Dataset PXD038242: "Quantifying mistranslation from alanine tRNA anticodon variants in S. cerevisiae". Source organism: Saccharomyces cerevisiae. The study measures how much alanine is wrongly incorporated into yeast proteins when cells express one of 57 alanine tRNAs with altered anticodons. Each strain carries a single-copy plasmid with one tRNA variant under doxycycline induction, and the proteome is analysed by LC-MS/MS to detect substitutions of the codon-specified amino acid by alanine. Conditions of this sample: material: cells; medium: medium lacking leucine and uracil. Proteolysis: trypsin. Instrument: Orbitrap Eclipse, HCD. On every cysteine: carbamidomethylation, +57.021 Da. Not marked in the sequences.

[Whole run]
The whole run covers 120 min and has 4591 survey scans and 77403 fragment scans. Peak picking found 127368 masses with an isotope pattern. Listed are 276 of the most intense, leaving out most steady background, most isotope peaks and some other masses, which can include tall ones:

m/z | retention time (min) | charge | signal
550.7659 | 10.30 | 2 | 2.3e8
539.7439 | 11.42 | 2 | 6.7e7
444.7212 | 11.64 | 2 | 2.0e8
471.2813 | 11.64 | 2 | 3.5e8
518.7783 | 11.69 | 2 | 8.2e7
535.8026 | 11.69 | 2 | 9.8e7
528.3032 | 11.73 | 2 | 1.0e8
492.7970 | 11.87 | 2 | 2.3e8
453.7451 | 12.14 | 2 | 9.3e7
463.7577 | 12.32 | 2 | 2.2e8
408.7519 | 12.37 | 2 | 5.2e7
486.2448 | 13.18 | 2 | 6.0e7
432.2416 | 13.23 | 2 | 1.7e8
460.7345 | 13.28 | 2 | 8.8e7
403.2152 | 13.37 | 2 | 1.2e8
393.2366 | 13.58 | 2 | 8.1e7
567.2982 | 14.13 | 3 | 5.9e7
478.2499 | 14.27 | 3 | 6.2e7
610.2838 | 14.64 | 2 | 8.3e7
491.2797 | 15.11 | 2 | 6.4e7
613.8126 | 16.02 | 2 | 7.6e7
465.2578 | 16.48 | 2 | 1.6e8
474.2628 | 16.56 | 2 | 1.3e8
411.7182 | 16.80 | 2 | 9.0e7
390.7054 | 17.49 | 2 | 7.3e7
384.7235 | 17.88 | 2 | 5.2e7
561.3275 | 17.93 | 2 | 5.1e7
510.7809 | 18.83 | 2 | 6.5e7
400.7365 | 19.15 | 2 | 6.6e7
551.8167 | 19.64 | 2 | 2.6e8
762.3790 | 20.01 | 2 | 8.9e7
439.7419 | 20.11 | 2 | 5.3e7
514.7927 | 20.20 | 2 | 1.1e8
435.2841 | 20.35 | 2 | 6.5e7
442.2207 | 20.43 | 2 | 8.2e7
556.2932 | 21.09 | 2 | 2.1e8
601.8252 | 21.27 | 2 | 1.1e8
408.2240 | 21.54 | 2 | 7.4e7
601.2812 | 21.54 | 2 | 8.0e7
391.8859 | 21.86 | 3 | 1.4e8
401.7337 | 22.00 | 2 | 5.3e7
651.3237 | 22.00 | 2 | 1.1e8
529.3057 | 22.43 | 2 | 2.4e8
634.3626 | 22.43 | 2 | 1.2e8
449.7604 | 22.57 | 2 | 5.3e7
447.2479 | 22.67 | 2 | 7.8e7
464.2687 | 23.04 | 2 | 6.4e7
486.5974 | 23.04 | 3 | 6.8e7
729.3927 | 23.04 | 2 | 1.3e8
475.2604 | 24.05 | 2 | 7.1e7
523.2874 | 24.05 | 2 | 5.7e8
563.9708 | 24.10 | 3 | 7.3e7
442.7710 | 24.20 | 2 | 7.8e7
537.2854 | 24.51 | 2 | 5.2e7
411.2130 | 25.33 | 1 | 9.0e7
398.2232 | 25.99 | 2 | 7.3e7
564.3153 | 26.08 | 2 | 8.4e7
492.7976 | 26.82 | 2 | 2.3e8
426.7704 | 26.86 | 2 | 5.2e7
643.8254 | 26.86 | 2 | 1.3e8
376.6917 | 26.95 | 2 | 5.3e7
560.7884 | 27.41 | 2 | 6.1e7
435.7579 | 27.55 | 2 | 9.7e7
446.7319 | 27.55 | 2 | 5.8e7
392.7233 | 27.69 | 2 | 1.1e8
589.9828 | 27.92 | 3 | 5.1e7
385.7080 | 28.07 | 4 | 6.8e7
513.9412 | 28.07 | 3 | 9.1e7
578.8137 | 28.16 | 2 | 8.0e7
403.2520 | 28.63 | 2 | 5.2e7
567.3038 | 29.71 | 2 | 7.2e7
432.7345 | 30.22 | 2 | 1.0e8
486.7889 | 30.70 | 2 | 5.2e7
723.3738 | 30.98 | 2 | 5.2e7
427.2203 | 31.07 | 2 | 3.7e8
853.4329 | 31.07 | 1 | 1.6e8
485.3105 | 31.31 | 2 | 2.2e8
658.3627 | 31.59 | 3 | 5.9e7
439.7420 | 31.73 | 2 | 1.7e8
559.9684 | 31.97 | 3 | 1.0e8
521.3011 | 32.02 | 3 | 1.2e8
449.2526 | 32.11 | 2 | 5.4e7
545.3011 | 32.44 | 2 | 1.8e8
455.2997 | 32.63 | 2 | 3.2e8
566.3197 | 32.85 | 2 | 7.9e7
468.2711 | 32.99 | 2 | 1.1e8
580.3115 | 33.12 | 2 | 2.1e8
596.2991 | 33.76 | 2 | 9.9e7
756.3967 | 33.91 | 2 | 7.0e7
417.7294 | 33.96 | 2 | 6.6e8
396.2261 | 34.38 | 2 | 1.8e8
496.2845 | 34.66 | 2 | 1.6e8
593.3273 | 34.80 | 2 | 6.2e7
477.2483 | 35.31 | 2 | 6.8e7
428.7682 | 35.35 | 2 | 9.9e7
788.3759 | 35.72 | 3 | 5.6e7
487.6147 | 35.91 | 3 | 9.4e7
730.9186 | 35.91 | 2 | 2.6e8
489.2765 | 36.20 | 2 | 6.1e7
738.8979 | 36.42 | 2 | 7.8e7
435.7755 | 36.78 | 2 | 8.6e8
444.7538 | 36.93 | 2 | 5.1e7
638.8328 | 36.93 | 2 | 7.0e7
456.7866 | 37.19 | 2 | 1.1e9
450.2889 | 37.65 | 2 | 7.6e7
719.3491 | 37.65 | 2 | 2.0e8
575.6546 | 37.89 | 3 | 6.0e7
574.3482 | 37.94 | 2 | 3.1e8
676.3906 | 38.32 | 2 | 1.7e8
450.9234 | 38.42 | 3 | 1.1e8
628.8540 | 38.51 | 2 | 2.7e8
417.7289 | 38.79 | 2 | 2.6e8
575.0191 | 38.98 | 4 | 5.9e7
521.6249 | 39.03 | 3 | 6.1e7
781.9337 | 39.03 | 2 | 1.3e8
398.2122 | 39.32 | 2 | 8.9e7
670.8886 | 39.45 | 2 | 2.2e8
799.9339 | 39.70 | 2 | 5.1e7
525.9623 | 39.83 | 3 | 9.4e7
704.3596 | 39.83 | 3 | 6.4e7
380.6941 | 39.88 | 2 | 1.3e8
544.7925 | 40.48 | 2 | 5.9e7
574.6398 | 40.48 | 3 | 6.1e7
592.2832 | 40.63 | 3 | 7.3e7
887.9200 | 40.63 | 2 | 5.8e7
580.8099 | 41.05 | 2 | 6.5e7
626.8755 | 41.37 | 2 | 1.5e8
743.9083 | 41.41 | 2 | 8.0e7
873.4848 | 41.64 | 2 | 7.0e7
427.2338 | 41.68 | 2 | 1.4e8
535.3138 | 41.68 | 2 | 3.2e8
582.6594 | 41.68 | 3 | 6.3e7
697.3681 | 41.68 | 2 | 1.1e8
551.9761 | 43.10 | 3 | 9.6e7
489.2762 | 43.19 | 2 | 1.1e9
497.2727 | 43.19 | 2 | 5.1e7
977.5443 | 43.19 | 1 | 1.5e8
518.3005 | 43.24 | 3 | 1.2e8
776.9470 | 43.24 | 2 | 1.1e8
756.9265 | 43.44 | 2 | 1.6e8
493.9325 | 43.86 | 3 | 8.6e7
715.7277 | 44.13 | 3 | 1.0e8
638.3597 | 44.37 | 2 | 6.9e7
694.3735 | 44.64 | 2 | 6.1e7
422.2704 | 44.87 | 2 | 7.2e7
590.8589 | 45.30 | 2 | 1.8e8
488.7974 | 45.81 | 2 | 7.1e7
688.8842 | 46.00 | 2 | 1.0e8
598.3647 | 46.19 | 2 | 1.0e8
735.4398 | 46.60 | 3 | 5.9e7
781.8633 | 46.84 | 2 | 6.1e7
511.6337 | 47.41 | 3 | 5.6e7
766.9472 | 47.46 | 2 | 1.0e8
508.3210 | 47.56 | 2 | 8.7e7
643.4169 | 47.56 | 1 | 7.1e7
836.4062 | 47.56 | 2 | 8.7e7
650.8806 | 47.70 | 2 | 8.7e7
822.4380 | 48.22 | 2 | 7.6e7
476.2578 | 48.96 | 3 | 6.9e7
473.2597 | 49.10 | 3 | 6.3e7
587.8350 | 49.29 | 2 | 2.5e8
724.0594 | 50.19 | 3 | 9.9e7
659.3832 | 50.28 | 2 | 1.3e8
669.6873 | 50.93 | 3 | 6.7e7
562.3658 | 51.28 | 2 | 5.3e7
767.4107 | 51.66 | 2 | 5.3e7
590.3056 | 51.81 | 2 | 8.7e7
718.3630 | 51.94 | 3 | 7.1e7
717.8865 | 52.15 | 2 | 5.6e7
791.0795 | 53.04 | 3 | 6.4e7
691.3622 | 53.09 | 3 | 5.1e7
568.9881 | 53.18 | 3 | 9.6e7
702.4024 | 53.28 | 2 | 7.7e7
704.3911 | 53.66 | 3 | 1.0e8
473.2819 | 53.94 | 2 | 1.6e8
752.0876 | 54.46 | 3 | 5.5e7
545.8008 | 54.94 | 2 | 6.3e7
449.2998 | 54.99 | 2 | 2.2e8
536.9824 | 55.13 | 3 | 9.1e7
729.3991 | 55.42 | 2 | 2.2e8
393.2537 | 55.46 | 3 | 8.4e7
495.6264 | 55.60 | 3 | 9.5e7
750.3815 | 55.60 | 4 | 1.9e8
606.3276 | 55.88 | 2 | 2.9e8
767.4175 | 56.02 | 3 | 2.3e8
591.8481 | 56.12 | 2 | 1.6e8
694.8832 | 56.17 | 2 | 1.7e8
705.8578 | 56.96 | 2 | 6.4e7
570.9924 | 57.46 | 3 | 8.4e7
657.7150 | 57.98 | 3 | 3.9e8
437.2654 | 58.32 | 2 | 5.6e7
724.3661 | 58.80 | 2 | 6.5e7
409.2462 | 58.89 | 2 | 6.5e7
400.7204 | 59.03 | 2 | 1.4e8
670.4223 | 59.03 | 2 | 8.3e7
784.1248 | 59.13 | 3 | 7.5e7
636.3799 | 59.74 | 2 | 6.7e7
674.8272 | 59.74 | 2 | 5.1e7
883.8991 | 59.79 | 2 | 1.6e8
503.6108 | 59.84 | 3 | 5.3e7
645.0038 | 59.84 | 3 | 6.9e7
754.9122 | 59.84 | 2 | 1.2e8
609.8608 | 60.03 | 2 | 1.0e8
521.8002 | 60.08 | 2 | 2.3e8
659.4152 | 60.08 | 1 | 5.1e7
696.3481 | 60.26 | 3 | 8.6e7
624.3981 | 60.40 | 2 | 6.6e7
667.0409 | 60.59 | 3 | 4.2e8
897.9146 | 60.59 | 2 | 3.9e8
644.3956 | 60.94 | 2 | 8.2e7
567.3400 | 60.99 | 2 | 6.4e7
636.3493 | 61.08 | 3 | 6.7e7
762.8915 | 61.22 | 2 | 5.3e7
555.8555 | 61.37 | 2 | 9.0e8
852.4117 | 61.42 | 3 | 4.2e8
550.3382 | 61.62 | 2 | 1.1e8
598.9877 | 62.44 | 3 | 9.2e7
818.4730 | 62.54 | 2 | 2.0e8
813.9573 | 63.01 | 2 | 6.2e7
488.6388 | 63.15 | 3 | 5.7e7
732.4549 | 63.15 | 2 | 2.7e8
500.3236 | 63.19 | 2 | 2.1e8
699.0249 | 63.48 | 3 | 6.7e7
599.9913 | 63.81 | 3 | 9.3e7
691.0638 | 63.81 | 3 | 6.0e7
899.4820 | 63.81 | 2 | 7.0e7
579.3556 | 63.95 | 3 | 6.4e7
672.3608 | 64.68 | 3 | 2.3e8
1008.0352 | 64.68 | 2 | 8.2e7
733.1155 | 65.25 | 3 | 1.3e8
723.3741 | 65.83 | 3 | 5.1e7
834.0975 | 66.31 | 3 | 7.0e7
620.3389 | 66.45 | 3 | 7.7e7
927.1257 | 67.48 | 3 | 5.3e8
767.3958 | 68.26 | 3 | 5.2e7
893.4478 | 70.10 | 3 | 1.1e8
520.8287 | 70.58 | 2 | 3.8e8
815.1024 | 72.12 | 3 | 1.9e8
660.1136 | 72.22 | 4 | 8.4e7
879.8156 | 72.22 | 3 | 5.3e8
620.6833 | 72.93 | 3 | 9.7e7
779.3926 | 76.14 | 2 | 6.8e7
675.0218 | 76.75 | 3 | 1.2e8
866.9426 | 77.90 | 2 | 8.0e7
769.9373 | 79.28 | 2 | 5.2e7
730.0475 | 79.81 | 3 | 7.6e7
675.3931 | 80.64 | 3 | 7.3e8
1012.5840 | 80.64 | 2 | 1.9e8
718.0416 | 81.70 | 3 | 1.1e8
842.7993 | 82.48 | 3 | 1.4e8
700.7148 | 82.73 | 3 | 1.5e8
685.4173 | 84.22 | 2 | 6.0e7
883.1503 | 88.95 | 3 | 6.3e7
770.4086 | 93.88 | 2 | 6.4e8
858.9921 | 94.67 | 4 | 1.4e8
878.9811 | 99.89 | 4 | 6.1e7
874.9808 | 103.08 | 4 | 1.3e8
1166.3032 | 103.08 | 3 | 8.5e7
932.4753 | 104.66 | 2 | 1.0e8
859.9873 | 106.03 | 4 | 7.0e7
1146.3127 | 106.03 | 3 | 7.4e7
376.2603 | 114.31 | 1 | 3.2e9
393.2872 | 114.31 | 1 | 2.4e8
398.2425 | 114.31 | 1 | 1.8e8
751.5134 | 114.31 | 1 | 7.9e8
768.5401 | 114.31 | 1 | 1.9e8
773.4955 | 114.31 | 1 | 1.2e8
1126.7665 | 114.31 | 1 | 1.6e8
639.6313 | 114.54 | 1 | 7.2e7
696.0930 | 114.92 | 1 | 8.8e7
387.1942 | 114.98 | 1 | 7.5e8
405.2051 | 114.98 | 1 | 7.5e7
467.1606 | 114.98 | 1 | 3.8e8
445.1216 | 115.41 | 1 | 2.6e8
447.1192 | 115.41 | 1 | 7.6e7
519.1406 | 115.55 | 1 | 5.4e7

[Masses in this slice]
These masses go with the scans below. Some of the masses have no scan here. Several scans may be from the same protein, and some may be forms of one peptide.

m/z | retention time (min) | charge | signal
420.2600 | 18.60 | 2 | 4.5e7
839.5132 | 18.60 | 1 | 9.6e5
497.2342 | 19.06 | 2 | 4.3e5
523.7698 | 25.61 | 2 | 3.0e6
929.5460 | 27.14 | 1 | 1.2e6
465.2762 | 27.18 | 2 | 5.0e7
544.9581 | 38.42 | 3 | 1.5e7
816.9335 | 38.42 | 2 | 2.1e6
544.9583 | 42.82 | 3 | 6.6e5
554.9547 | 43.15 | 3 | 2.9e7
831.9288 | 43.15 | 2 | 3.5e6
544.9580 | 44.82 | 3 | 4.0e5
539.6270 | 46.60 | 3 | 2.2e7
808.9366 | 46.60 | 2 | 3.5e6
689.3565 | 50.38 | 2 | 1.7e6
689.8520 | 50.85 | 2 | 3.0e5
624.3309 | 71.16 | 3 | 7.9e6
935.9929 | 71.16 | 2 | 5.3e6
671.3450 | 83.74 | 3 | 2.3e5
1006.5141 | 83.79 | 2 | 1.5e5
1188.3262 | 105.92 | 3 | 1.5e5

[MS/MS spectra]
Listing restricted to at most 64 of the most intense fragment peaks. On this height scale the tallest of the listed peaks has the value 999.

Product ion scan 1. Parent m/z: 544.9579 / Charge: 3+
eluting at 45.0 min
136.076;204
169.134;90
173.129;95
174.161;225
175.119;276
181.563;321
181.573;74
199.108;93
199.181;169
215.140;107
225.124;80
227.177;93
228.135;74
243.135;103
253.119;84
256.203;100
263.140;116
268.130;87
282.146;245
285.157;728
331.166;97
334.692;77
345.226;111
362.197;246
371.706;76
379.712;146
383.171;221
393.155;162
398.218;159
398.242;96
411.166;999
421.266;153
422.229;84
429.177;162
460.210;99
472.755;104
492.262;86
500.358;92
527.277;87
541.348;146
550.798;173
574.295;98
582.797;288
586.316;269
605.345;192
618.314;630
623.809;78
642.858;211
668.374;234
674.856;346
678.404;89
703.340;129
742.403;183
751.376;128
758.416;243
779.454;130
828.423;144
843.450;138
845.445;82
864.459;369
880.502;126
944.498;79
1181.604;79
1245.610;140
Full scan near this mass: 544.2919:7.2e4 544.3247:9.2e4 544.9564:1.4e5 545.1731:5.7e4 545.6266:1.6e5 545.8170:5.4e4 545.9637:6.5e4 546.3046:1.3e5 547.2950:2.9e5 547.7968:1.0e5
Assigned peaks: 175.119 y1 | 345.226 y2 | 492.262 y3 | 605.345 y4 | 742.403 y5 | 371.706 y5++ | 843.450 y6 | 422.229 y6++ | 944.498 y7 | 472.755 y7++ | 582.797 y9++ | 618.314 y10++ | 674.856 y11++ | 285.157 b2 | 398.242 b3 | 541.348 y4-CH4SO | 678.404 y5-CH4SO | 779.454 y6-CH4SO | 880.502 y7-CH4SO | 550.798 y9-CH4SO++ | 586.316 y10-CH4SO++ | 642.858 y11-CH4SO++ | 268.130 b2-NH3 | 136.076 imm Y
Putative IDs:
1) NK(+42.01)IAGYTTHLM(+15.99)K(+42.01)R | probable, 90%

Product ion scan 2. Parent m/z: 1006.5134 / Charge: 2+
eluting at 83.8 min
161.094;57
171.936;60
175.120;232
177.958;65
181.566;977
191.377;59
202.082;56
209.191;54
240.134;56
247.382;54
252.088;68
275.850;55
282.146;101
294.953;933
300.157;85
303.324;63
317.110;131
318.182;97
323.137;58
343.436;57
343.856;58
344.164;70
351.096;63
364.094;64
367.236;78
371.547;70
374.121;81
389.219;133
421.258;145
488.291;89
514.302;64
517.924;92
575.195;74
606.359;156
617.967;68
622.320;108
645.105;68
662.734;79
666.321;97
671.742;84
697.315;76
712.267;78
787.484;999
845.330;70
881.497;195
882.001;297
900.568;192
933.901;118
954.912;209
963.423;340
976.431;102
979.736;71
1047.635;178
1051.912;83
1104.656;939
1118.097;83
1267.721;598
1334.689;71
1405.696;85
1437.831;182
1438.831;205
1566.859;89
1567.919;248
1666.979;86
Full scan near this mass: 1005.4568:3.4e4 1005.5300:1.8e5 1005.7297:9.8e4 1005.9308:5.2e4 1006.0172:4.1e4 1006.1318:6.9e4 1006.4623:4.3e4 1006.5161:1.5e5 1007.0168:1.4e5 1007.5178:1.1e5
Assigned peaks: 175.120 y1 | 421.258 y3 | 787.484 y6 | 900.568 y7 | 1047.635 y8 | 1104.656 y9 | 1267.721 y10 | 1437.831 y11 | 1566.859 y12 | 202.082 b2 | 317.110 b3 | 575.195 b5 | 318.182 internal GFI | 367.236 internal PK(+42.01)V | 374.121 internal DEE | 514.302 internal PK(+42.01)VF | 1438.831 y11 iso1
Putative IDs:
1) SNDEEK(+42.01)YGFIPK(+42.01)VFVR | probable, 90%

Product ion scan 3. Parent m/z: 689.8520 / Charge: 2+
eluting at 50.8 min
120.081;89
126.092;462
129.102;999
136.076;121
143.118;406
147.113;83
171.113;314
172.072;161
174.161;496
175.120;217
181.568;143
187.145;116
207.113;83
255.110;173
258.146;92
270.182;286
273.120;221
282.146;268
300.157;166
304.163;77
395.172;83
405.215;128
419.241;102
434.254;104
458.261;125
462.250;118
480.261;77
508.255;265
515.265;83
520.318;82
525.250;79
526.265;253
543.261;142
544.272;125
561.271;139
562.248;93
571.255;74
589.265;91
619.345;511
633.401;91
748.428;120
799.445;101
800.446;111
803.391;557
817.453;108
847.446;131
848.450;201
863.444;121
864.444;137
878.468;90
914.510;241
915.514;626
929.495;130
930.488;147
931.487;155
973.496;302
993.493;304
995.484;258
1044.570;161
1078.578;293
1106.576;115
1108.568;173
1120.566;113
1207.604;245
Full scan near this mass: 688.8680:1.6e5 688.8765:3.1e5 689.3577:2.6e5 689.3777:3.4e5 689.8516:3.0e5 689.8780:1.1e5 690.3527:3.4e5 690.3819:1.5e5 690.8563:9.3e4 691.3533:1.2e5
Assigned peaks: 175.120 y1 | 304.163 y2 | 562.248 y4 | 803.391 y6 | 973.496 y7 | 1120.566 y8 | 1207.604 y9 | 171.113 b2 | 258.146 b3 | 405.215 b4 | 799.445 b7-NH3 | 143.118 a2 | 120.081 imm F | 126.092 imm K(ac)-NH3 | 800.446 b7-NH3 iso1
Putative IDs:
1) GISFK(+42.01)LQEEER with an M+1 precursor | probable, 90%

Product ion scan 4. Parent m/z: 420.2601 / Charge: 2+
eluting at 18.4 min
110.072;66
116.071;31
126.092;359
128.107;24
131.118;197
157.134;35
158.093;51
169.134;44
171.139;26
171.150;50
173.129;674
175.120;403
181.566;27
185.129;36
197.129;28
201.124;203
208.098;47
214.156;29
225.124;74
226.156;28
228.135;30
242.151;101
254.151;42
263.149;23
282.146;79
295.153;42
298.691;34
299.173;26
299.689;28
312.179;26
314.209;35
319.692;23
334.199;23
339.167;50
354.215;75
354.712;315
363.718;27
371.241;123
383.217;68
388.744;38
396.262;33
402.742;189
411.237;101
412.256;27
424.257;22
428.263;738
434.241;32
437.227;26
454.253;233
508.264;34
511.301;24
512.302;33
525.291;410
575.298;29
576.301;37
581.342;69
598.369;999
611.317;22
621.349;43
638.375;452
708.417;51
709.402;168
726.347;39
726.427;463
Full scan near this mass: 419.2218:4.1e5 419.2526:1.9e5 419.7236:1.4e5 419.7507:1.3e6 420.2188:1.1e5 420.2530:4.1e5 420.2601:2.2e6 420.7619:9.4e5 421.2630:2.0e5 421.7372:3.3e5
Assigned peaks: 175.120 y1 | 371.241 y3 | 428.263 y4 | 598.369 y5 | 299.689 y5++ | 726.427 y6 | 363.718 y6++ | 242.151 b2 | 412.256 b3 | 158.093 y1-NH3 | 354.215 y3-NH3 | 411.237 y4-NH3 | 581.342 y5-NH3 | 709.402 y6-NH3 | 225.124 b2-NH3 | 214.156 a2 | 169.134 internal PV-CO | 197.129 internal PV | 228.135 internal K(+42.01)G | 254.151 internal GPV | 299.173 internal QK(+42.01) | 424.257 internal K(+42.01)GPV | 126.092 imm K(ac)-NH3
Putative IDs:
1) IQK(+42.01)GPVR | secure, 98%
Probable co-eluting peptide: SILAAAHR/2 at m/z 419.75, with 201.124 b2 | 312.179 y2 | 314.209 b3 | 383.217 y3 | 454.253 y4 | 525.291 y5 | 638.375 y6

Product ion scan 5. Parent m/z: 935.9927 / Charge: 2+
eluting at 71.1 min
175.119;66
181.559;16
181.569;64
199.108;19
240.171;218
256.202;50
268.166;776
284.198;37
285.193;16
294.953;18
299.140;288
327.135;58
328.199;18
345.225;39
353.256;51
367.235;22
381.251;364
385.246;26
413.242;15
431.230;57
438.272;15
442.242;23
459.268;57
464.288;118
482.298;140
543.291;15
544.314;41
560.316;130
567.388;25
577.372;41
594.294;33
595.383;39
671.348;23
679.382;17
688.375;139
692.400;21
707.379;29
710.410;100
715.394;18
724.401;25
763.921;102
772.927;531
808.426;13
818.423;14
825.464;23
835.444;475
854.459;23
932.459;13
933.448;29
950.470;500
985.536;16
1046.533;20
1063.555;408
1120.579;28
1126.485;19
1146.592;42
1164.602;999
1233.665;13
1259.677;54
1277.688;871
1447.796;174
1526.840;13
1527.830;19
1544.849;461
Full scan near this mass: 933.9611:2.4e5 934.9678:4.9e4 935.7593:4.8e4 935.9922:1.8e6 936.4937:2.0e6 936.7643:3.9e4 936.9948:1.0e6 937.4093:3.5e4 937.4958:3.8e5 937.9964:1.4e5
Assigned peaks: 175.119 y1 | 345.225 y2 | 459.268 y3 | 560.316 y4 | 688.375 y5 | 835.444 y6 | 950.470 y7 | 1063.555 y8 | 1164.602 y9 | 1277.688 y10 | 1447.796 y11 | 724.401 y11++ | 1544.849 y12 | 772.927 y12++ | 854.459 y13++ | 327.135 b2 | 594.294 b4 | 707.379 b5 | 808.426 b6 | 328.199 y2-NH3 | 442.242 y3-NH3 | 543.291 y4-NH3 | 671.348 y5-NH3 | 818.423 y6-NH3 | 932.459 y7-H2O | 933.448 y7-NH3 | 1046.533 y8-NH3 | 1146.592 y9-H2O | 1259.677 y10-H2O | 715.394 y11-H2O++ | 1526.840 y12-H2O | 1527.830 y12-NH3 | 763.921 y12-H2O++ | 299.140 a2 | 679.382 a5 | 240.171 internal PK(+42.01)-CO | 256.202 internal K(+42.01)L-CO | 268.166 internal PK(+42.01) | 284.198 internal K(+42.01)L | 367.235 internal K(+42.01)LT-H2O | 381.251 internal PK(+42.01)L | 385.246 internal K(+42.01)LT | 431.230 internal YPK(+42.01) | 482.298 internal PK(+42.01)LT | 544.314 internal YPK(+42.01)L | 595.383 internal PK(+42.01)LTL | 710.410 internal PK(+42.01)LTLD
Putative IDs:
1) YYPK(+42.01)LTLDFQTNK(+42.01)R | probable, 90%

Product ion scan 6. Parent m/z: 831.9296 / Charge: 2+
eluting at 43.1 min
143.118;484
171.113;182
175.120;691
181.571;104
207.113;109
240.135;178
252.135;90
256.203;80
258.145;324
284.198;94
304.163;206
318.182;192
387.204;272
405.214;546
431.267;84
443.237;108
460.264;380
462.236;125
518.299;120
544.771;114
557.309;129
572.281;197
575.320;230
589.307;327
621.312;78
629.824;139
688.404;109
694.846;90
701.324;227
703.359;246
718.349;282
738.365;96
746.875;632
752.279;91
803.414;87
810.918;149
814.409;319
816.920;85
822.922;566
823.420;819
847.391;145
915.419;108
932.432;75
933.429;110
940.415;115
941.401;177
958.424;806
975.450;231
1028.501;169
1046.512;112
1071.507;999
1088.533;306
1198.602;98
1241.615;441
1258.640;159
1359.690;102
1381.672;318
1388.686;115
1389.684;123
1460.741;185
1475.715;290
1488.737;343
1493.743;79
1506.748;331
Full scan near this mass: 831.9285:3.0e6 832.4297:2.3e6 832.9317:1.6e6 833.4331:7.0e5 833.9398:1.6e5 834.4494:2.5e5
Assigned peaks: 175.120 y1 | 304.163 y2 | 460.264 y3 | 589.307 y4 | 718.349 y5 | 847.391 y6 | 975.450 y7 | 1088.533 y8 | 544.771 y8++ | 1258.640 y9 | 629.824 y9++ | 703.359 y10++ | 746.875 y11++ | 803.414 y12++ | 171.113 b2 | 258.145 b3 | 405.214 b4 | 575.320 b5 | 688.404 b6 | 1359.690 b11 | 1488.737 b12 | 443.237 y3-NH3 | 572.281 y4-NH3 | 701.324 y5-NH3 | 958.424 y7-NH3 | 1071.507 y8-NH3 | 1241.615 y9-NH3 | 621.312 y9-NH3++ | 1388.686 y10-NH3 | 694.846 y10-NH3++ | 1475.715 y11-NH3 | 738.365 y11-NH3++ | 240.135 b3-H2O | 387.204 b4-H2O | 557.309 b5-H2O | 143.118 a2 | 1460.741 a12 | 822.922 parent-H2O++ | 823.420 parent-NH3++ | 256.203 internal K(+42.01)L-CO | 284.198 internal K(+42.01)L | 318.182 internal FK(+42.01) | 431.267 internal FK(+42.01)L | 518.299 internal ISFK(+42.01) | 1389.684 y10-NH3 iso1
Putative IDs:
1) GISFK(+42.01)LQEEERER | secure, 99%

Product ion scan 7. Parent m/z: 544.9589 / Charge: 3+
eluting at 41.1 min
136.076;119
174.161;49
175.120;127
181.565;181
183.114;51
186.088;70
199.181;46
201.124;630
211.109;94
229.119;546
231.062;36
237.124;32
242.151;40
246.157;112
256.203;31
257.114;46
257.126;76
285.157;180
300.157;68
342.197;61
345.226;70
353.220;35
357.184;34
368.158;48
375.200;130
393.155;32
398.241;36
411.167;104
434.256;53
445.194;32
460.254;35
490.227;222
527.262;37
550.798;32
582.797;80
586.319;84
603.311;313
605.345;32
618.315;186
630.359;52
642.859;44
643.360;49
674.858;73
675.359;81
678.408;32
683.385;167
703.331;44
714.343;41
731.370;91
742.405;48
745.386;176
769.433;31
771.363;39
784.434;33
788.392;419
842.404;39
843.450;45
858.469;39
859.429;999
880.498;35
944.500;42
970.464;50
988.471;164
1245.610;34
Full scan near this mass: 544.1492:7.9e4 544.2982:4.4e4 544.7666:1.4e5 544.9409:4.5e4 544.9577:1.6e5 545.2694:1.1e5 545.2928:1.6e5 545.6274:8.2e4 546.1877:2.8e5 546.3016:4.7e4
Assigned peaks: 175.120 y1 | 345.226 y2 | 605.345 y4 | 742.405 y5 | 843.450 y6 | 944.500 y7 | 582.797 y9++ | 618.315 y10++ | 674.858 y11++ | 285.157 b2 | 398.241 b3 | 678.408 y5-CH4SO | 880.498 y7-CH4SO | 550.798 y9-CH4SO++ | 586.319 y10-CH4SO++ | 642.859 y11-CH4SO++ | 136.076 imm Y | 643.360 y11-CH4SO++ iso1 | 675.359 y11++ iso1
Putative IDs:
1) NK(+42.01)IAGYTTHLM(+15.99)K(+42.01)R | uncertain, 40%
2) none of these | uncertain, 60%

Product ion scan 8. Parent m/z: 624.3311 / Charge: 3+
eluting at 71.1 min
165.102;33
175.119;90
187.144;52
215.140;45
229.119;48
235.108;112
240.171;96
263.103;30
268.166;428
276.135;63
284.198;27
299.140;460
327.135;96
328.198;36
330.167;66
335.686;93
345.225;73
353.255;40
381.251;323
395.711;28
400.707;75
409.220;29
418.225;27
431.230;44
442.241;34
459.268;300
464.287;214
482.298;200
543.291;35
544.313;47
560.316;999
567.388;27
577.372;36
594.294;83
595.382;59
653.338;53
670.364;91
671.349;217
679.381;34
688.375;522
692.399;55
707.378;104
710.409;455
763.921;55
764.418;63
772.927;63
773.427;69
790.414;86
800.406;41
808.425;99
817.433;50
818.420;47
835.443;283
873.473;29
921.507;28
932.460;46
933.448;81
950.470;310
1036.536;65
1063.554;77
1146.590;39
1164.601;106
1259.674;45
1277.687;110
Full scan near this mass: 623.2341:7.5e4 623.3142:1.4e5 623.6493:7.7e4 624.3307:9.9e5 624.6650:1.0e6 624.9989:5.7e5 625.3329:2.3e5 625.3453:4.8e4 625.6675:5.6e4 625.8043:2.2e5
The same neutral mass as scan 5, in a different charge state and at about the same time. The peaks in common include that scan's y4, y5, y6, y7, y8, y9, y10 and y12++.
Assigned peaks: 175.119 y1 | 345.225 y2 | 459.268 y3 | 560.316 y4 | 688.375 y5 | 835.443 y6 | 418.225 y6++ | 950.470 y7 | 1063.554 y8 | 1164.601 y9 | 1277.687 y10 | 772.927 y12++ | 327.135 b2 | 594.294 b4 | 707.378 b5 | 808.425 b6 | 921.507 b7 | 1036.536 b8 | 328.198 y2-NH3 | 442.241 y3-NH3 | 543.291 y4-NH3 | 670.364 y5-H2O | 671.349 y5-NH3 | 335.686 y5-H2O++ | 817.433 y6-H2O | 818.420 y6-NH3 | 409.220 y6-H2O++ | 932.460 y7-H2O | 933.448 y7-NH3 | 1146.590 y9-H2O | 1259.674 y10-H2O | 763.921 y12-H2O++ | 764.418 y12-NH3++ | 790.414 b6-H2O | 395.711 b6-H2O++ | 299.140 a2 | 679.381 a5 | 187.144 internal LT-CO | 215.140 internal LT | 229.119 internal LD | 235.108 internal DF-CO | 240.171 internal PK(+42.01)-CO | 263.103 internal DF | 268.166 internal PK(+42.01) | 276.135 internal FQ | 284.198 internal K(+42.01)L | 330.167 internal TLD | 381.251 internal PK(+42.01)L | 431.230 internal YPK(+42.01) | 482.298 internal PK(+42.01)LT | 544.313 internal YPK(+42.01)L | 595.382 internal PK(+42.01)LTL | 710.409 internal PK(+42.01)LTLD | 773.427 y12++ iso1
Putative IDs:
1) YYPK(+42.01)LTLDFQTNK(+42.01)R | probable, 90%

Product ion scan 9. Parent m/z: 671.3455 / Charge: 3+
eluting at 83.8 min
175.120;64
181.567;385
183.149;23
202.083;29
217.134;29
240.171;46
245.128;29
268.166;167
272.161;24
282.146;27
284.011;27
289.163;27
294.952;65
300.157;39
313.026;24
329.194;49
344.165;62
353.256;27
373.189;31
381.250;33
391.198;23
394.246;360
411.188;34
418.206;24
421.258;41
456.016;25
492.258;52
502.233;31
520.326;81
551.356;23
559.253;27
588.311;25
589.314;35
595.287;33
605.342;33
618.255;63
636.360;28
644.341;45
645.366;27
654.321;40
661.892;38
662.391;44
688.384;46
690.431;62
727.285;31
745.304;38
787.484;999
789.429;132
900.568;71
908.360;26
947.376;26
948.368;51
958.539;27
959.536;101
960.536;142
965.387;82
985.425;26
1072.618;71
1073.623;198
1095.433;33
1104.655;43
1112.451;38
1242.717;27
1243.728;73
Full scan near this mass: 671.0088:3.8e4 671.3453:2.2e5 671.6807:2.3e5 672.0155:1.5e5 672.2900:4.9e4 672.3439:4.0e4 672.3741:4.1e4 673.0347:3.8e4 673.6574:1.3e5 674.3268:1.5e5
Same neutral mass as scan 2, in a different charge state and at about the same time. Shared peaks include that scan's b2, y1, y3, y6, y7 and y9.
Assigned peaks: 175.120 y1 | 421.258 y3 | 520.326 y4 | 690.431 y5 | 787.484 y6 | 394.246 y6++ | 900.568 y7 | 1104.655 y9 | 202.083 b2 | 745.304 b6 | 908.360 b7 | 965.387 b8 | 1112.451 b9 | 727.285 b6-H2O | 947.376 b8-H2O | 948.368 b8-NH3 | 1095.433 b9-NH3 | 240.171 internal PK(+42.01)-CO | 268.166 internal PK(+42.01) | 272.161 internal EK(+42.01)-CO | 282.146 internal EK(+42.01)-H2O | 300.157 internal EK(+42.01) | 381.250 internal IPK(+42.01) | 391.198 internal K(+42.01)YG
Putative IDs:
1) SNDEEK(+42.01)YGFIPK(+42.01)VFVR | favoured, 80%
2) none of these | outside chance, 20%

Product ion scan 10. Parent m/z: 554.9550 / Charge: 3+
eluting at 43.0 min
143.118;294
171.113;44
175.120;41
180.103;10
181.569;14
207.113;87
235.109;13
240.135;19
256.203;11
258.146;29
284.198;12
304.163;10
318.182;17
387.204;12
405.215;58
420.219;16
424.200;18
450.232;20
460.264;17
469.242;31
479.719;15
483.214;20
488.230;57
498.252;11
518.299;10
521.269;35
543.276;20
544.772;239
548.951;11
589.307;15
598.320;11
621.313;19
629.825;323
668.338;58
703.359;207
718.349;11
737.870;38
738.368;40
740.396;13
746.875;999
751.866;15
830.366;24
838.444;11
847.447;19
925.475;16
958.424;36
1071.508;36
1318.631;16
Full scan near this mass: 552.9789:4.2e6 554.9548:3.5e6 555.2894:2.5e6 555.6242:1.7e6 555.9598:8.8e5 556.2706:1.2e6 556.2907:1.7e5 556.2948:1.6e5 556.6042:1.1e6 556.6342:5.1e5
Same neutral mass as scan 6, at another charge and at about the same time. Shared peaks include scan 6's y2, y3, y4, y5, y8++, y9++, y10++ and y11++.
Assigned peaks: 175.120 y1 | 304.163 y2 | 460.264 y3 | 589.307 y4 | 718.349 y5 | 424.200 y6++ | 488.230 y7++ | 544.772 y8++ | 629.825 y9++ | 703.359 y10++ | 469.242 y10+++ | 746.875 y11++ | 498.252 y11+++ | 171.113 b2 | 258.146 b3 | 405.215 b4 | 830.366 y6-NH3 | 958.424 y7-NH3 | 479.719 y7-NH3++ | 1071.508 y8-NH3 | 621.313 y9-NH3++ | 737.870 y11-H2O++ | 738.368 y11-NH3++ | 240.135 b3-H2O | 387.204 b4-H2O | 143.118 a2 | 548.951 parent-H2O+++ | 207.113 internal SF-CO | 235.109 internal SF | 256.203 internal K(+42.01)L-CO | 284.198 internal K(+42.01)L | 318.182 internal FK(+42.01) | 518.299 internal ISFK(+42.01)
Putative IDs:
1) GISFK(+42.01)LQEEERER | secure, 99%

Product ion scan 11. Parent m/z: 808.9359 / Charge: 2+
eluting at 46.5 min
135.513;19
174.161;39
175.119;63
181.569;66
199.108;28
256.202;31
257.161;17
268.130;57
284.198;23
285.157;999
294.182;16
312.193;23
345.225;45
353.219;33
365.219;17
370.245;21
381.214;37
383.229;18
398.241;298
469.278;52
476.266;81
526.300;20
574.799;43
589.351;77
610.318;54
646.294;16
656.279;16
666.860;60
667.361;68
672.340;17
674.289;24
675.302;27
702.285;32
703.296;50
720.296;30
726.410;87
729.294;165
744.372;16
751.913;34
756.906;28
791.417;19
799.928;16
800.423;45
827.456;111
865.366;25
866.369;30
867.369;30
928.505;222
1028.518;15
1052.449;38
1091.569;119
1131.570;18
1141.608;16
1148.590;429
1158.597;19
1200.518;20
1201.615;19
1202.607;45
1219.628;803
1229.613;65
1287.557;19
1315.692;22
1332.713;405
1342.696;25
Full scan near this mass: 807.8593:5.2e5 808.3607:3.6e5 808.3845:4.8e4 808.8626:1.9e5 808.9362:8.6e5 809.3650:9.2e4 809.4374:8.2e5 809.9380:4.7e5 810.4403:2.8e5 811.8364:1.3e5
Compared with scan 1, this peptide measures about 15.99 Da lighter. The peaks in common include that scan's b2, b3, y1 and y2. Shifted by that mass: scan 1's y3 to 476.266, y4 to 589.351, y5 to 726.410, y6 to 827.456, y7 to 928.505.
Assigned peaks: 175.119 y1 | 345.225 y2 | 476.266 y3 | 589.351 y4 | 726.410 y5 | 827.456 y6 | 928.505 y7 | 1091.569 y8 | 1148.590 y9 | 574.799 y9++ | 1219.628 y10 | 610.318 y10++ | 1332.713 y11 | 666.860 y11++ | 751.913 y12++ | 285.157 b2 | 398.241 b3 | 469.278 b4 | 526.300 b5 | 1028.518 b9 | 1141.608 b10 | 1131.570 y9-NH3 | 1201.615 y10-H2O | 1202.607 y10-NH3 | 1315.692 y11-NH3 | 268.130 b2-NH3 | 381.214 b3-NH3 | 672.340 b6-NH3 | 257.161 a2 | 370.245 a3 | 799.928 parent-H2O++ | 800.423 parent-NH3++ | 256.202 internal K(+42.01)I-CO | 284.198 internal K(+42.01)I | 667.361 y11++ iso1
Putative IDs:
1) NK(+42.01)IAGYTTHLMK(+42.01)R | probable, 90%

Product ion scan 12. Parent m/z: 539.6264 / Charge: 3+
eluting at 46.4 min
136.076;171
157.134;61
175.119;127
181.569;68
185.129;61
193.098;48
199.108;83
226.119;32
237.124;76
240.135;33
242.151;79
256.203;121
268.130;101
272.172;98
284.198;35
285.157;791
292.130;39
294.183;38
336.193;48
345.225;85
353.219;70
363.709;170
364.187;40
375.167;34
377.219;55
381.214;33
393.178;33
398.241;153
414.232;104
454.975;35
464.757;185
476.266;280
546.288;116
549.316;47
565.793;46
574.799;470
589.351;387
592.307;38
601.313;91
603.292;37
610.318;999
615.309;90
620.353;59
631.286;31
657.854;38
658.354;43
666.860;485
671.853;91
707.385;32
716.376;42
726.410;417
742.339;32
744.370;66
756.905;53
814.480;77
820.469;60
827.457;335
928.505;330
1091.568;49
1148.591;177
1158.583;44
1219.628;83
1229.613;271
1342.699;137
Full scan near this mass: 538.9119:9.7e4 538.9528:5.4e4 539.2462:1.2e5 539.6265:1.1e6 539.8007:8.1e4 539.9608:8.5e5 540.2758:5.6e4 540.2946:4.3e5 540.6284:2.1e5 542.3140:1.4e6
Same neutral mass as scan 11, at another charge and at about the same time. Recurring here: scan 11's y6, y7, y8, y9, y9++, y10, y10++ and y11++.
Assigned peaks: 175.119 y1 | 345.225 y2 | 476.266 y3 | 589.351 y4 | 726.410 y5 | 363.709 y5++ | 827.457 y6 | 414.232 y6++ | 928.505 y7 | 464.757 y7++ | 1091.568 y8 | 546.288 y8++ | 1148.591 y9 | 574.799 y9++ | 1219.628 y10 | 610.318 y10++ | 666.860 y11++ | 285.157 b2 | 398.241 b3 | 565.793 y9-H2O++ | 601.313 y10-H2O++ | 657.854 y11-H2O++ | 268.130 b2-NH3 | 381.214 b3-NH3 | 157.134 internal IA-CO | 185.129 internal IA | 242.151 internal IAG | 256.203 internal K(+42.01)I-CO | 284.198 internal K(+42.01)I | 292.130 internal AGY | 393.178 internal AGYT | 136.076 imm Y | 658.354 y11-H2O++ iso1
Putative IDs:
1) NK(+42.01)IAGYTTHLMK(+42.01)R | probable, 90%

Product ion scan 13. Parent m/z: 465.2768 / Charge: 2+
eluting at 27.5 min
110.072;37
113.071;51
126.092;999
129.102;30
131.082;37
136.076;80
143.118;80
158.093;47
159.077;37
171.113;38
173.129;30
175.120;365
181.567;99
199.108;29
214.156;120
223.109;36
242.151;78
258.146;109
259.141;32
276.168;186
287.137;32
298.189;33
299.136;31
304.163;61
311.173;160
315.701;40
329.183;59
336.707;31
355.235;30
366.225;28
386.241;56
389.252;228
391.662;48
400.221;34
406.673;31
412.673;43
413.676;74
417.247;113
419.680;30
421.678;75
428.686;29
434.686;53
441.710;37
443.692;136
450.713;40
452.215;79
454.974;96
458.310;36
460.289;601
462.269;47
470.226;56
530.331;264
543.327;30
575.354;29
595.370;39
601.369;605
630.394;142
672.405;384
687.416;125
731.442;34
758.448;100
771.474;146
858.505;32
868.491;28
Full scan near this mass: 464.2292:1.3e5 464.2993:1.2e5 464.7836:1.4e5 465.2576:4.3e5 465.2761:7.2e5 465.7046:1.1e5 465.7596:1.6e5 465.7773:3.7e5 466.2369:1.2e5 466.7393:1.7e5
Assigned peaks: 175.120 y1 | 304.163 y2 | 417.247 y3 | 530.331 y4 | 601.369 y5 | 771.474 y6 | 386.241 y6++ | 858.505 y7 | 159.077 b2 | 329.183 b3 | 400.221 b4 | 158.093 y1-NH3 | 287.137 y2-NH3 | 311.173 b3-H2O | 131.082 a2 | 355.235 internal K(+42.01)AL | 126.092 imm K(ac)-NH3 | 143.118 imm K(ac)
Putative IDs:
1) ASK(+42.01)ALIER | secure, 99%

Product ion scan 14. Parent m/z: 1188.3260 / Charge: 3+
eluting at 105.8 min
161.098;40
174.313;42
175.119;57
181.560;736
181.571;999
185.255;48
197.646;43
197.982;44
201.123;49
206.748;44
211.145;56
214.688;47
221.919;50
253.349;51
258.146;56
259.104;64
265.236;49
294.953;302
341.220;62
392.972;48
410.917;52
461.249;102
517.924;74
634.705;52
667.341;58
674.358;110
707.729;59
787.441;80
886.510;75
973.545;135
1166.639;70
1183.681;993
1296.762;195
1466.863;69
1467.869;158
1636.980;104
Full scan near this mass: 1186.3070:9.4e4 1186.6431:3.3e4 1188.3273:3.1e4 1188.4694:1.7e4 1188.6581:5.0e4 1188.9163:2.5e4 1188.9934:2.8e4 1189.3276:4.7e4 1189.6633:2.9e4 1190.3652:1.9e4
Assigned peaks: 175.119 y1 | 461.249 y4 | 674.358 y6 | 787.441 y7 | 886.510 y8 | 973.545 y9 | 1183.681 y11 | 1296.762 y12 | 1466.863 y13 | 1636.980 y15 | 259.104 b3 | 667.341 b7-NH3 | 201.123 internal SL | 211.145 internal LP | 258.146 internal K(+42.01)S | 341.220 internal GLK(+42.01)
Putative IDs:
1) SNGVLNVDNQTSDLVK(+42.01)SLGLK(+42.01)LPLSVINVSAQR | outside chance, 25%
2) none of these | favoured, 75%

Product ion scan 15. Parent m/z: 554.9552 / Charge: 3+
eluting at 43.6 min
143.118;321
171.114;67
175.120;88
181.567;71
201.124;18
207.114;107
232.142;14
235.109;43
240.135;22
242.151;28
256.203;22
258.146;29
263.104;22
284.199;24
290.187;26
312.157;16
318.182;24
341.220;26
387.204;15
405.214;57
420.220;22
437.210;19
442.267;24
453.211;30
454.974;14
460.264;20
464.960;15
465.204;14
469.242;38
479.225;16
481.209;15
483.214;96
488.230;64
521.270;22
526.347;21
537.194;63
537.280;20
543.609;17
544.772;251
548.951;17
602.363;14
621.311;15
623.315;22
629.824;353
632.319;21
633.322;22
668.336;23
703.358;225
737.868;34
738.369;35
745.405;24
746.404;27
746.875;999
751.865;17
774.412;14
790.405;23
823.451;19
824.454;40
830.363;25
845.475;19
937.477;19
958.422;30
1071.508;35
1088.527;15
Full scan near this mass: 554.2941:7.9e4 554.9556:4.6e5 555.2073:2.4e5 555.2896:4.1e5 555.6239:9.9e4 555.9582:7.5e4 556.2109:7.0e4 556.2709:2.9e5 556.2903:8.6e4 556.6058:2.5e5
Same precursor as scan 10. Shared peaks include scan 10's y1, y3, y7++, y8++, y9++, y10++, y10+++ and y11++.
Assigned peaks: 175.120 y1 | 460.264 y3 | 488.230 y7++ | 1088.527 y8 | 544.772 y8++ | 629.824 y9++ | 703.358 y10++ | 469.242 y10+++ | 746.875 y11++ | 171.114 b2 | 258.146 b3 | 405.214 b4 | 830.363 y6-NH3 | 958.422 y7-NH3 | 479.225 y7-H2O++ | 1071.508 y8-NH3 | 621.311 y9-NH3++ | 737.868 y11-H2O++ | 738.369 y11-NH3++ | 240.135 b3-H2O | 387.204 b4-H2O | 143.118 a2 | 548.951 parent-H2O+++ | 201.124 internal IS | 207.114 internal SF-CO | 235.109 internal SF | 242.151 internal LQ | 256.203 internal K(+42.01)L-CO | 284.199 internal K(+42.01)L | 290.187 internal FK(+42.01)-CO | 318.182 internal FK(+42.01)
Putative IDs:
1) GISFK(+42.01)LQEEERER | secure, 99%

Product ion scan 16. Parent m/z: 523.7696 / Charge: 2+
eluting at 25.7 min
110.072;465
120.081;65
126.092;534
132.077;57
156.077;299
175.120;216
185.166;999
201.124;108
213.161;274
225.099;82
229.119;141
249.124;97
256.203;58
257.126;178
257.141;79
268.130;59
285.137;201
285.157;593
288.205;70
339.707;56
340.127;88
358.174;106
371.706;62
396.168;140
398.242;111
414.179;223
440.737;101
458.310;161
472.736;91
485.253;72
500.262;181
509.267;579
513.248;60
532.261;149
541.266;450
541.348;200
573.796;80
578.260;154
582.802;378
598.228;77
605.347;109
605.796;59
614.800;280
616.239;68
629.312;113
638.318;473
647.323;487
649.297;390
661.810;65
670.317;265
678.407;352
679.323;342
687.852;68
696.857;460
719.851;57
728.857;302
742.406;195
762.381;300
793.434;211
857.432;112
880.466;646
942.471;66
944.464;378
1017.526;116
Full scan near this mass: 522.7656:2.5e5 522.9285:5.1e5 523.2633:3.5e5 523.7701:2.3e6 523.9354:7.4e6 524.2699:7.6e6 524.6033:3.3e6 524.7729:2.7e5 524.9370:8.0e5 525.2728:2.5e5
Relative to scan 11, the neutral mass is about 570.33 Da lighter. Shared peaks include that scan's b2 and b3. Moved by the same mass: that scan's y5 to 156.077 (y1 here), y6 to 257.126 (y2 here), y7 to 358.174 (y3 here), y9 to 578.260 (y5 here), y10 to 649.297 (y6 here).
Assigned peaks: 156.077 y1 | 257.126 y2 | 358.174 y3 | 578.260 y5 | 649.297 y6 | 762.381 y7 | 285.157 b2 | 398.242 b3 | 268.130 b2-NH3 | 110.072 imm H | 126.092 imm K(ac)-NH3
Putative IDs:
1) NK(+42.01)IAGYTTH | secure, 99%

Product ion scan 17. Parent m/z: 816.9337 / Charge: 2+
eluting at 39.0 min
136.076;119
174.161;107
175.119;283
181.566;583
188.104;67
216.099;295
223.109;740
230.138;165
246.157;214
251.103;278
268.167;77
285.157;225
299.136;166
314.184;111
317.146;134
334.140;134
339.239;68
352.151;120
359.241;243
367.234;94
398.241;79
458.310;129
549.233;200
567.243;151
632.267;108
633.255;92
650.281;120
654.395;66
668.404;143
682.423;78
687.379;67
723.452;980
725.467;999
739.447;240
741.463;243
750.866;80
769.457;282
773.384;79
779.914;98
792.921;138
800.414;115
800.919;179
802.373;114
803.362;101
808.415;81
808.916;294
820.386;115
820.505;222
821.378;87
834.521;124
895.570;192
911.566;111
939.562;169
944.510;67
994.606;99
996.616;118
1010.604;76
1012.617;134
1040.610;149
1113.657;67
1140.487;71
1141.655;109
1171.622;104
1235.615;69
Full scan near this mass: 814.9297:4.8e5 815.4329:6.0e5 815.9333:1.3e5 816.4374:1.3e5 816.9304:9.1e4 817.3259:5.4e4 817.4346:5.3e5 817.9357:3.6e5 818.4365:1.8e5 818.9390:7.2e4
Assigned peaks: no ion series assigned
Putative IDs: none found

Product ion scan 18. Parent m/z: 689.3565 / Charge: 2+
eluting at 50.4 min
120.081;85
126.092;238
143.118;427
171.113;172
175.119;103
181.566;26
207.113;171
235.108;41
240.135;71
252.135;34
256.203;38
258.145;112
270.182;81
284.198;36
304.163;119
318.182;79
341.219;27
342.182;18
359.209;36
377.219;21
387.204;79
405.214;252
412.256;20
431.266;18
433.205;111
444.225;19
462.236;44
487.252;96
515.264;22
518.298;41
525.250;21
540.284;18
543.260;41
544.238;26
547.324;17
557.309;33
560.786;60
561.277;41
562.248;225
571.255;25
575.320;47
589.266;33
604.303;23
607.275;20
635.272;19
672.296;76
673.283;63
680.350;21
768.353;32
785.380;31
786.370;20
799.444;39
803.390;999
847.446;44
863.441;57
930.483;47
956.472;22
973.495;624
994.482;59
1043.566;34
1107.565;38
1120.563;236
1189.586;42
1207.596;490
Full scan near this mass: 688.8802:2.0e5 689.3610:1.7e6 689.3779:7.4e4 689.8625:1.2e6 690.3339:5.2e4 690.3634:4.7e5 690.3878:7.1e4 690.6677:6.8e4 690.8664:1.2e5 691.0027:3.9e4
Against scan 10, the neutral mass is about 285.14 Da lighter. Recurring here: scan 10's b2, b3, b4, y1 and y2. Moved by the same mass, divided by the ion's charge: scan 10's y5 to 433.205 (y3 here), y9++ to 487.252 (y7++ here), y10++ to 560.786 (y8++ here), y11++ to 604.303 (y9++ here).
Assigned peaks: 175.119 y1 | 304.163 y2 | 433.205 y3 | 562.248 y4 | 803.390 y6 | 973.495 y7 | 487.252 y7++ | 1120.563 y8 | 560.786 y8++ | 1207.596 y9 | 604.303 y9++ | 171.113 b2 | 258.145 b3 | 405.214 b4 | 575.320 b5 | 544.238 y4-H2O | 672.296 y5-H2O | 673.283 y5-NH3 | 785.380 y6-H2O | 786.370 y6-NH3 | 956.472 y7-NH3 | 1189.586 y9-H2O | 240.135 b3-H2O | 387.204 b4-H2O | 557.309 b5-H2O | 799.444 b7-NH3 | 143.118 a2 | 377.219 a4 | 547.324 a5 | 680.350 parent-H2O++ | 207.113 internal SF-CO | 235.108 internal SF | 256.203 internal K(+42.01)L-CO | 284.198 internal K(+42.01)L | 318.182 internal FK(+42.01) | 412.256 internal K(+42.01)LQ | 431.266 internal FK(+42.01)L | 518.298 internal ISFK(+42.01) | 120.081 imm F | 126.092 imm K(ac)-NH3
Putative IDs:
1) GISFK(+42.01)LQEEER | secure, 99%

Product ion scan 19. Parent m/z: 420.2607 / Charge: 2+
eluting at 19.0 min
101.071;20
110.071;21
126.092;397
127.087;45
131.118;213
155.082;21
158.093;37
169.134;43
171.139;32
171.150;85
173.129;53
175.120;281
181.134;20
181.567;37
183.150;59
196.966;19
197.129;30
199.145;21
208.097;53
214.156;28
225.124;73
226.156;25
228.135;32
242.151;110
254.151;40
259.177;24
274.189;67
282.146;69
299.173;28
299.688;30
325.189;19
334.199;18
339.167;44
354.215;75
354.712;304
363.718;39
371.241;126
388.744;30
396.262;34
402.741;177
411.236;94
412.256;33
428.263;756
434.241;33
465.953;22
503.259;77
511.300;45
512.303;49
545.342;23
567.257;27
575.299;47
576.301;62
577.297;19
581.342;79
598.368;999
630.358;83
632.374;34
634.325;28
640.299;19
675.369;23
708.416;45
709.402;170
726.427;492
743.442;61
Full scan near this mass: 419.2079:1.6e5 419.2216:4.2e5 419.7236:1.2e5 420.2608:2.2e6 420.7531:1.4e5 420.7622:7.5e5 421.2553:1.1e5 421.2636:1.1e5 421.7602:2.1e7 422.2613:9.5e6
Same precursor as scan 4. Recurring here: that scan's b3, y1, y3, y4, y5, y5++, y6 and y6++.
Assigned peaks: 175.120 y1 | 274.189 y2 | 371.241 y3 | 428.263 y4 | 598.368 y5 | 299.688 y5++ | 726.427 y6 | 363.718 y6++ | 242.151 b2 | 412.256 b3 | 158.093 y1-NH3 | 354.215 y3-NH3 | 411.236 y4-NH3 | 581.342 y5-NH3 | 709.402 y6-NH3 | 225.124 b2-NH3 | 214.156 a2 | 127.087 internal GP-CO | 155.082 internal GP | 169.134 internal PV-CO | 197.129 internal PV | 228.135 internal K(+42.01)G | 254.151 internal GPV | 299.173 internal QK(+42.01) | 325.189 internal K(+42.01)GP | 101.071 imm Q | 126.092 imm K(ac)-NH3
Putative IDs:
1) IQK(+42.01)GPVR | secure, 99%

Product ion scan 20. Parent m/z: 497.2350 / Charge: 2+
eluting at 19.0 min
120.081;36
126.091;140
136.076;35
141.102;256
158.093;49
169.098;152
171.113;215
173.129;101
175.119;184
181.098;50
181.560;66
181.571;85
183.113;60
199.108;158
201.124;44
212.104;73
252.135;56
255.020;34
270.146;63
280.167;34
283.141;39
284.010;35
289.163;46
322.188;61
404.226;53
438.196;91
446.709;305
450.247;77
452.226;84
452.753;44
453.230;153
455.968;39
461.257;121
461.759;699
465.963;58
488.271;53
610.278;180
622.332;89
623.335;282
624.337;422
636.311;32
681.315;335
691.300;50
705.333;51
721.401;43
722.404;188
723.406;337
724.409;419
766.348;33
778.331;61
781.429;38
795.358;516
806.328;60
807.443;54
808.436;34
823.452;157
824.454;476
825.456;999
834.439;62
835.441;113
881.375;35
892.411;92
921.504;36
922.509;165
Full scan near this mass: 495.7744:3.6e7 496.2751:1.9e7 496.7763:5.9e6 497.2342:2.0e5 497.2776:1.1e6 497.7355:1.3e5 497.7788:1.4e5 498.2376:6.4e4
Assigned peaks: 175.119 y1 | 322.188 y2 | 450.247 y3 | 610.278 y4 | 681.315 y5 | 795.358 y6 | 892.411 y7 | 446.709 y7++ | 199.108 b2 | 158.093 y1-NH3 | 778.331 y6-NH3 | 438.196 y7-NH3++ | 181.098 b2-H2O | 171.113 a2 | 283.141 internal PNA | 120.081 imm F
Putative IDs:
1) TPNACQFR | secure, 99%

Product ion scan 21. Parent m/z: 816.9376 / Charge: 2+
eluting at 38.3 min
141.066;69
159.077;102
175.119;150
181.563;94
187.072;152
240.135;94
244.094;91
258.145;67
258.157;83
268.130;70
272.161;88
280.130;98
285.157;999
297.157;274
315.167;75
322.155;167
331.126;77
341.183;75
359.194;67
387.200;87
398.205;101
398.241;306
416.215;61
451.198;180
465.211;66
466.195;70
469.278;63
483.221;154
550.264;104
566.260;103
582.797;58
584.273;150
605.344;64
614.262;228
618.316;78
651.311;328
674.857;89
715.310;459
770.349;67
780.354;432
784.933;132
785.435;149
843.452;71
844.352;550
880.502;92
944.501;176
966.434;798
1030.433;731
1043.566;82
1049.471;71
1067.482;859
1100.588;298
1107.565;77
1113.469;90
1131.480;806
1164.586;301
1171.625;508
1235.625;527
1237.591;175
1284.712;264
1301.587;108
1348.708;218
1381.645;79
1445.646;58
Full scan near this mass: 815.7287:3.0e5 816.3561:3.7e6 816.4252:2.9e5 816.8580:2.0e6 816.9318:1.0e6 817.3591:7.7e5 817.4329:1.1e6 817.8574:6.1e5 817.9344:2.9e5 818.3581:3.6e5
Same neutral mass as scan 1, at another charge, but 7 min earlier. Shared peaks include that scan's b3, y1, y4, y6, y7, y9++, y10++ and y11++.
Assigned peaks: 175.119 y1 | 605.344 y4 | 843.452 y6 | 944.501 y7 | 1107.565 y8 | 1164.586 y9 | 582.797 y9++ | 1235.625 y10 | 618.316 y10++ | 1348.708 y11 | 674.857 y11++ | 285.157 b2 | 398.241 b3 | 469.278 b4 | 880.502 y7-CH4SO | 1043.566 y8-CH4SO | 1100.588 y9-CH4SO | 1171.625 y10-CH4SO | 1284.712 y11-CH4SO | 268.130 b2-NH3 | 387.200 b7-NH3++ | 784.933 parent-CH4SO++ | 785.435 parent-CH4SO++ iso1
Putative IDs:
1) NK(+42.01)IAGYTTHLM(+15.99)K(+42.01)R | probable, 90%

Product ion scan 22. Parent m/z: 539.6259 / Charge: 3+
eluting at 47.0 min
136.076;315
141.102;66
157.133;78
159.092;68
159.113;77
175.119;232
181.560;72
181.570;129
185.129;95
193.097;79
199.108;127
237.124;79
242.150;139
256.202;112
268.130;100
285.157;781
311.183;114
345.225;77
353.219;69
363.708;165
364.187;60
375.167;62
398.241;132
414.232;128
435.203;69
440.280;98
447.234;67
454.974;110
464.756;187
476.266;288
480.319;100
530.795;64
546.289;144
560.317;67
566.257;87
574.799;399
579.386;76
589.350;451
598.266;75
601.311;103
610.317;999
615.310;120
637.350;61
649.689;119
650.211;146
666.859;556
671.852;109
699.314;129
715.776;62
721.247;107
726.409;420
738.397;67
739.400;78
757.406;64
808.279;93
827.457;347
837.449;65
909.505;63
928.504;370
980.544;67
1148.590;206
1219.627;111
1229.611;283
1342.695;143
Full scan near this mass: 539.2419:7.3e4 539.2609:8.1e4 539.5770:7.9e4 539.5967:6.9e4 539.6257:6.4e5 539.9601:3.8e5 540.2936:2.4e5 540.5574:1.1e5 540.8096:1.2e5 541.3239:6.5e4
Same neutral mass as scan 11, in a different charge state and at about the same time. The peaks in common include that scan's y5, y6, y7, y9, y9++, y10, y10++ and y11++.
Assigned peaks: 175.119 y1 | 345.225 y2 | 476.266 y3 | 589.350 y4 | 726.409 y5 | 363.708 y5++ | 827.457 y6 | 414.232 y6++ | 928.504 y7 | 464.756 y7++ | 546.289 y8++ | 1148.590 y9 | 574.799 y9++ | 1219.627 y10 | 610.317 y10++ | 666.859 y11++ | 285.157 b2 | 398.241 b3 | 601.311 y10-H2O++ | 268.130 b2-NH3 | 157.133 internal IA-CO | 185.129 internal IA | 242.150 internal IAG | 136.076 imm Y
Putative IDs:
1) NK(+42.01)IAGYTTHLMK(+42.01)R | probable, 90%

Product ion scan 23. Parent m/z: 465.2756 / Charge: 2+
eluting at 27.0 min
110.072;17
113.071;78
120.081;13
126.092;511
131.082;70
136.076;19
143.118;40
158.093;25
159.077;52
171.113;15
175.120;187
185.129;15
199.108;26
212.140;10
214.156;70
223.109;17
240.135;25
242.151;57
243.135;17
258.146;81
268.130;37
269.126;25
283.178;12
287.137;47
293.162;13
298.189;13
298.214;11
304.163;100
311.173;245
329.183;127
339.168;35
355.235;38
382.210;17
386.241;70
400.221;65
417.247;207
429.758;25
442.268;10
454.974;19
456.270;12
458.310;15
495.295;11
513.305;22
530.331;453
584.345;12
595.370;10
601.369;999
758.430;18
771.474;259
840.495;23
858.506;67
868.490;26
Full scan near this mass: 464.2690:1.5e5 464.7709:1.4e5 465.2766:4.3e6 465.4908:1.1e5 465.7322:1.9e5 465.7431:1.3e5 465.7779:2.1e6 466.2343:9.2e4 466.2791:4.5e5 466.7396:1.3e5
Same precursor as scan 13. The peaks in common include scan 13's y1, y2, y3, y4, y5, y6, y6++ and y7.
Assigned peaks: 175.120 y1 | 304.163 y2 | 417.247 y3 | 530.331 y4 | 601.369 y5 | 771.474 y6 | 386.241 y6++ | 858.506 y7 | 429.758 y7++ | 159.077 b2 | 329.183 b3 | 400.221 b4 | 513.305 b5 | 158.093 y1-NH3 | 287.137 y2-NH3 | 584.345 y5-NH3 | 840.495 y7-H2O | 311.173 b3-H2O | 382.210 b4-H2O | 495.295 b5-H2O | 131.082 a2 | 456.270 parent-H2O++ | 185.129 internal AL | 214.156 internal K(+42.01)A-CO | 240.135 internal SK(+42.01)-H2O | 242.151 internal K(+42.01)A | 243.135 internal IE | 258.146 internal SK(+42.01) | 298.214 internal ALI | 355.235 internal K(+42.01)AL | 442.268 internal SK(+42.01)AL | 126.092 imm K(ac)-NH3 | 143.118 imm K(ac)
Putative IDs:
1) ASK(+42.01)ALIER | secure, 99%

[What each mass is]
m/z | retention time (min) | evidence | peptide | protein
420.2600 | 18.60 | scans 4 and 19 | IQK(+42.01)GPVR | RPS17B (or a close relative)
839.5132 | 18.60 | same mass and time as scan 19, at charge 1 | IQK(+42.01)GPVR | RPS17B (or a close relative)
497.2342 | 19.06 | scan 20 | TPNACQFR | DOT6 (or a close relative)
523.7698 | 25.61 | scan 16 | NK(+42.01)IAGYTTH | RPS17B (or a close relative)
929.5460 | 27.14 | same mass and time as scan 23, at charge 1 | ASK(+42.01)ALIER | RPS17B (or a close relative)
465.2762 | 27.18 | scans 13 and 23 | ASK(+42.01)ALIER | RPS17B (or a close relative)
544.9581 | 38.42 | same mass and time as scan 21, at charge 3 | NK(+42.01)IAGYTTHLM(+15.99)K(+42.01)R | RPS17B (or a close relative)
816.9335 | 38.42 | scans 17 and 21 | NK(+42.01)IAGYTTHLM(+15.99)K(+42.01)R | RPS17B (or a close relative)
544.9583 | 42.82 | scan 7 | NK(+42.01)IAGYTTHLM(+15.99)K(+42.01)R (only a guess) | RPS17B (or a close relative), if the peptide is right
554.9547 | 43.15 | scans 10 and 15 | GISFK(+42.01)LQEEERER | RPS17B (or a close relative)
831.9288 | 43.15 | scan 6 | GISFK(+42.01)LQEEERER | RPS17B (or a close relative)
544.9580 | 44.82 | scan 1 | NK(+42.01)IAGYTTHLM(+15.99)K(+42.01)R | RPS17B (or a close relative)
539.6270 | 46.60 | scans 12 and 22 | NK(+42.01)IAGYTTHLMK(+42.01)R | RPS17B (or a close relative)
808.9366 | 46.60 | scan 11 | NK(+42.01)IAGYTTHLMK(+42.01)R | RPS17B (or a close relative)
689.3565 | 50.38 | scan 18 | GISFK(+42.01)LQEEER | RPS17B (or a close relative)
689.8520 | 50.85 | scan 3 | GISFK(+42.01)LQEEER with an M+1 precursor | RPS17B (or a close relative)
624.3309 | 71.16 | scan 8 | YYPK(+42.01)LTLDFQTNK(+42.01)R | RPS17B (or a close relative)
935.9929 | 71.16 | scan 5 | YYPK(+42.01)LTLDFQTNK(+42.01)R | RPS17B (or a close relative)
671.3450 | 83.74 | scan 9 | SNDEEK(+42.01)YGFIPK(+42.01)VFVR (uncertain) | DOT6, if the peptide is right
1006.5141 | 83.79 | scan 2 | SNDEEK(+42.01)YGFIPK(+42.01)VFVR | DOT6
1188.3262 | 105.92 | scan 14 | SNGVLNVDNQTSDLVK(+42.01)SLGLK(+42.01)LPLSVINVSAQR (only a guess) | RPS17B (or a close relative), if the peptide is right

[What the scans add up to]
- Scans 1, 3, 4, 5, 6, 8, 10, 11, 12, 13, 15, 16, 18, 19, 21, 22 and 23: 7 peptides of Small ribosomal subunit protein eS17B (RPS17B, P14127). These scans cover residues 12-33 and 48-80 of its 136 residues. Each could also come from a close relative. Scans 7 and 14 may belong here too.
- Scans 2 and 20: 2 peptides of Transcriptional regulatory protein DOT6 (DOT6, P40059). These scans cover residues 105-112 and 262-277 of its 670 residues. 1 of the peptides could also come from a close relative. Scan 9 may belong here too.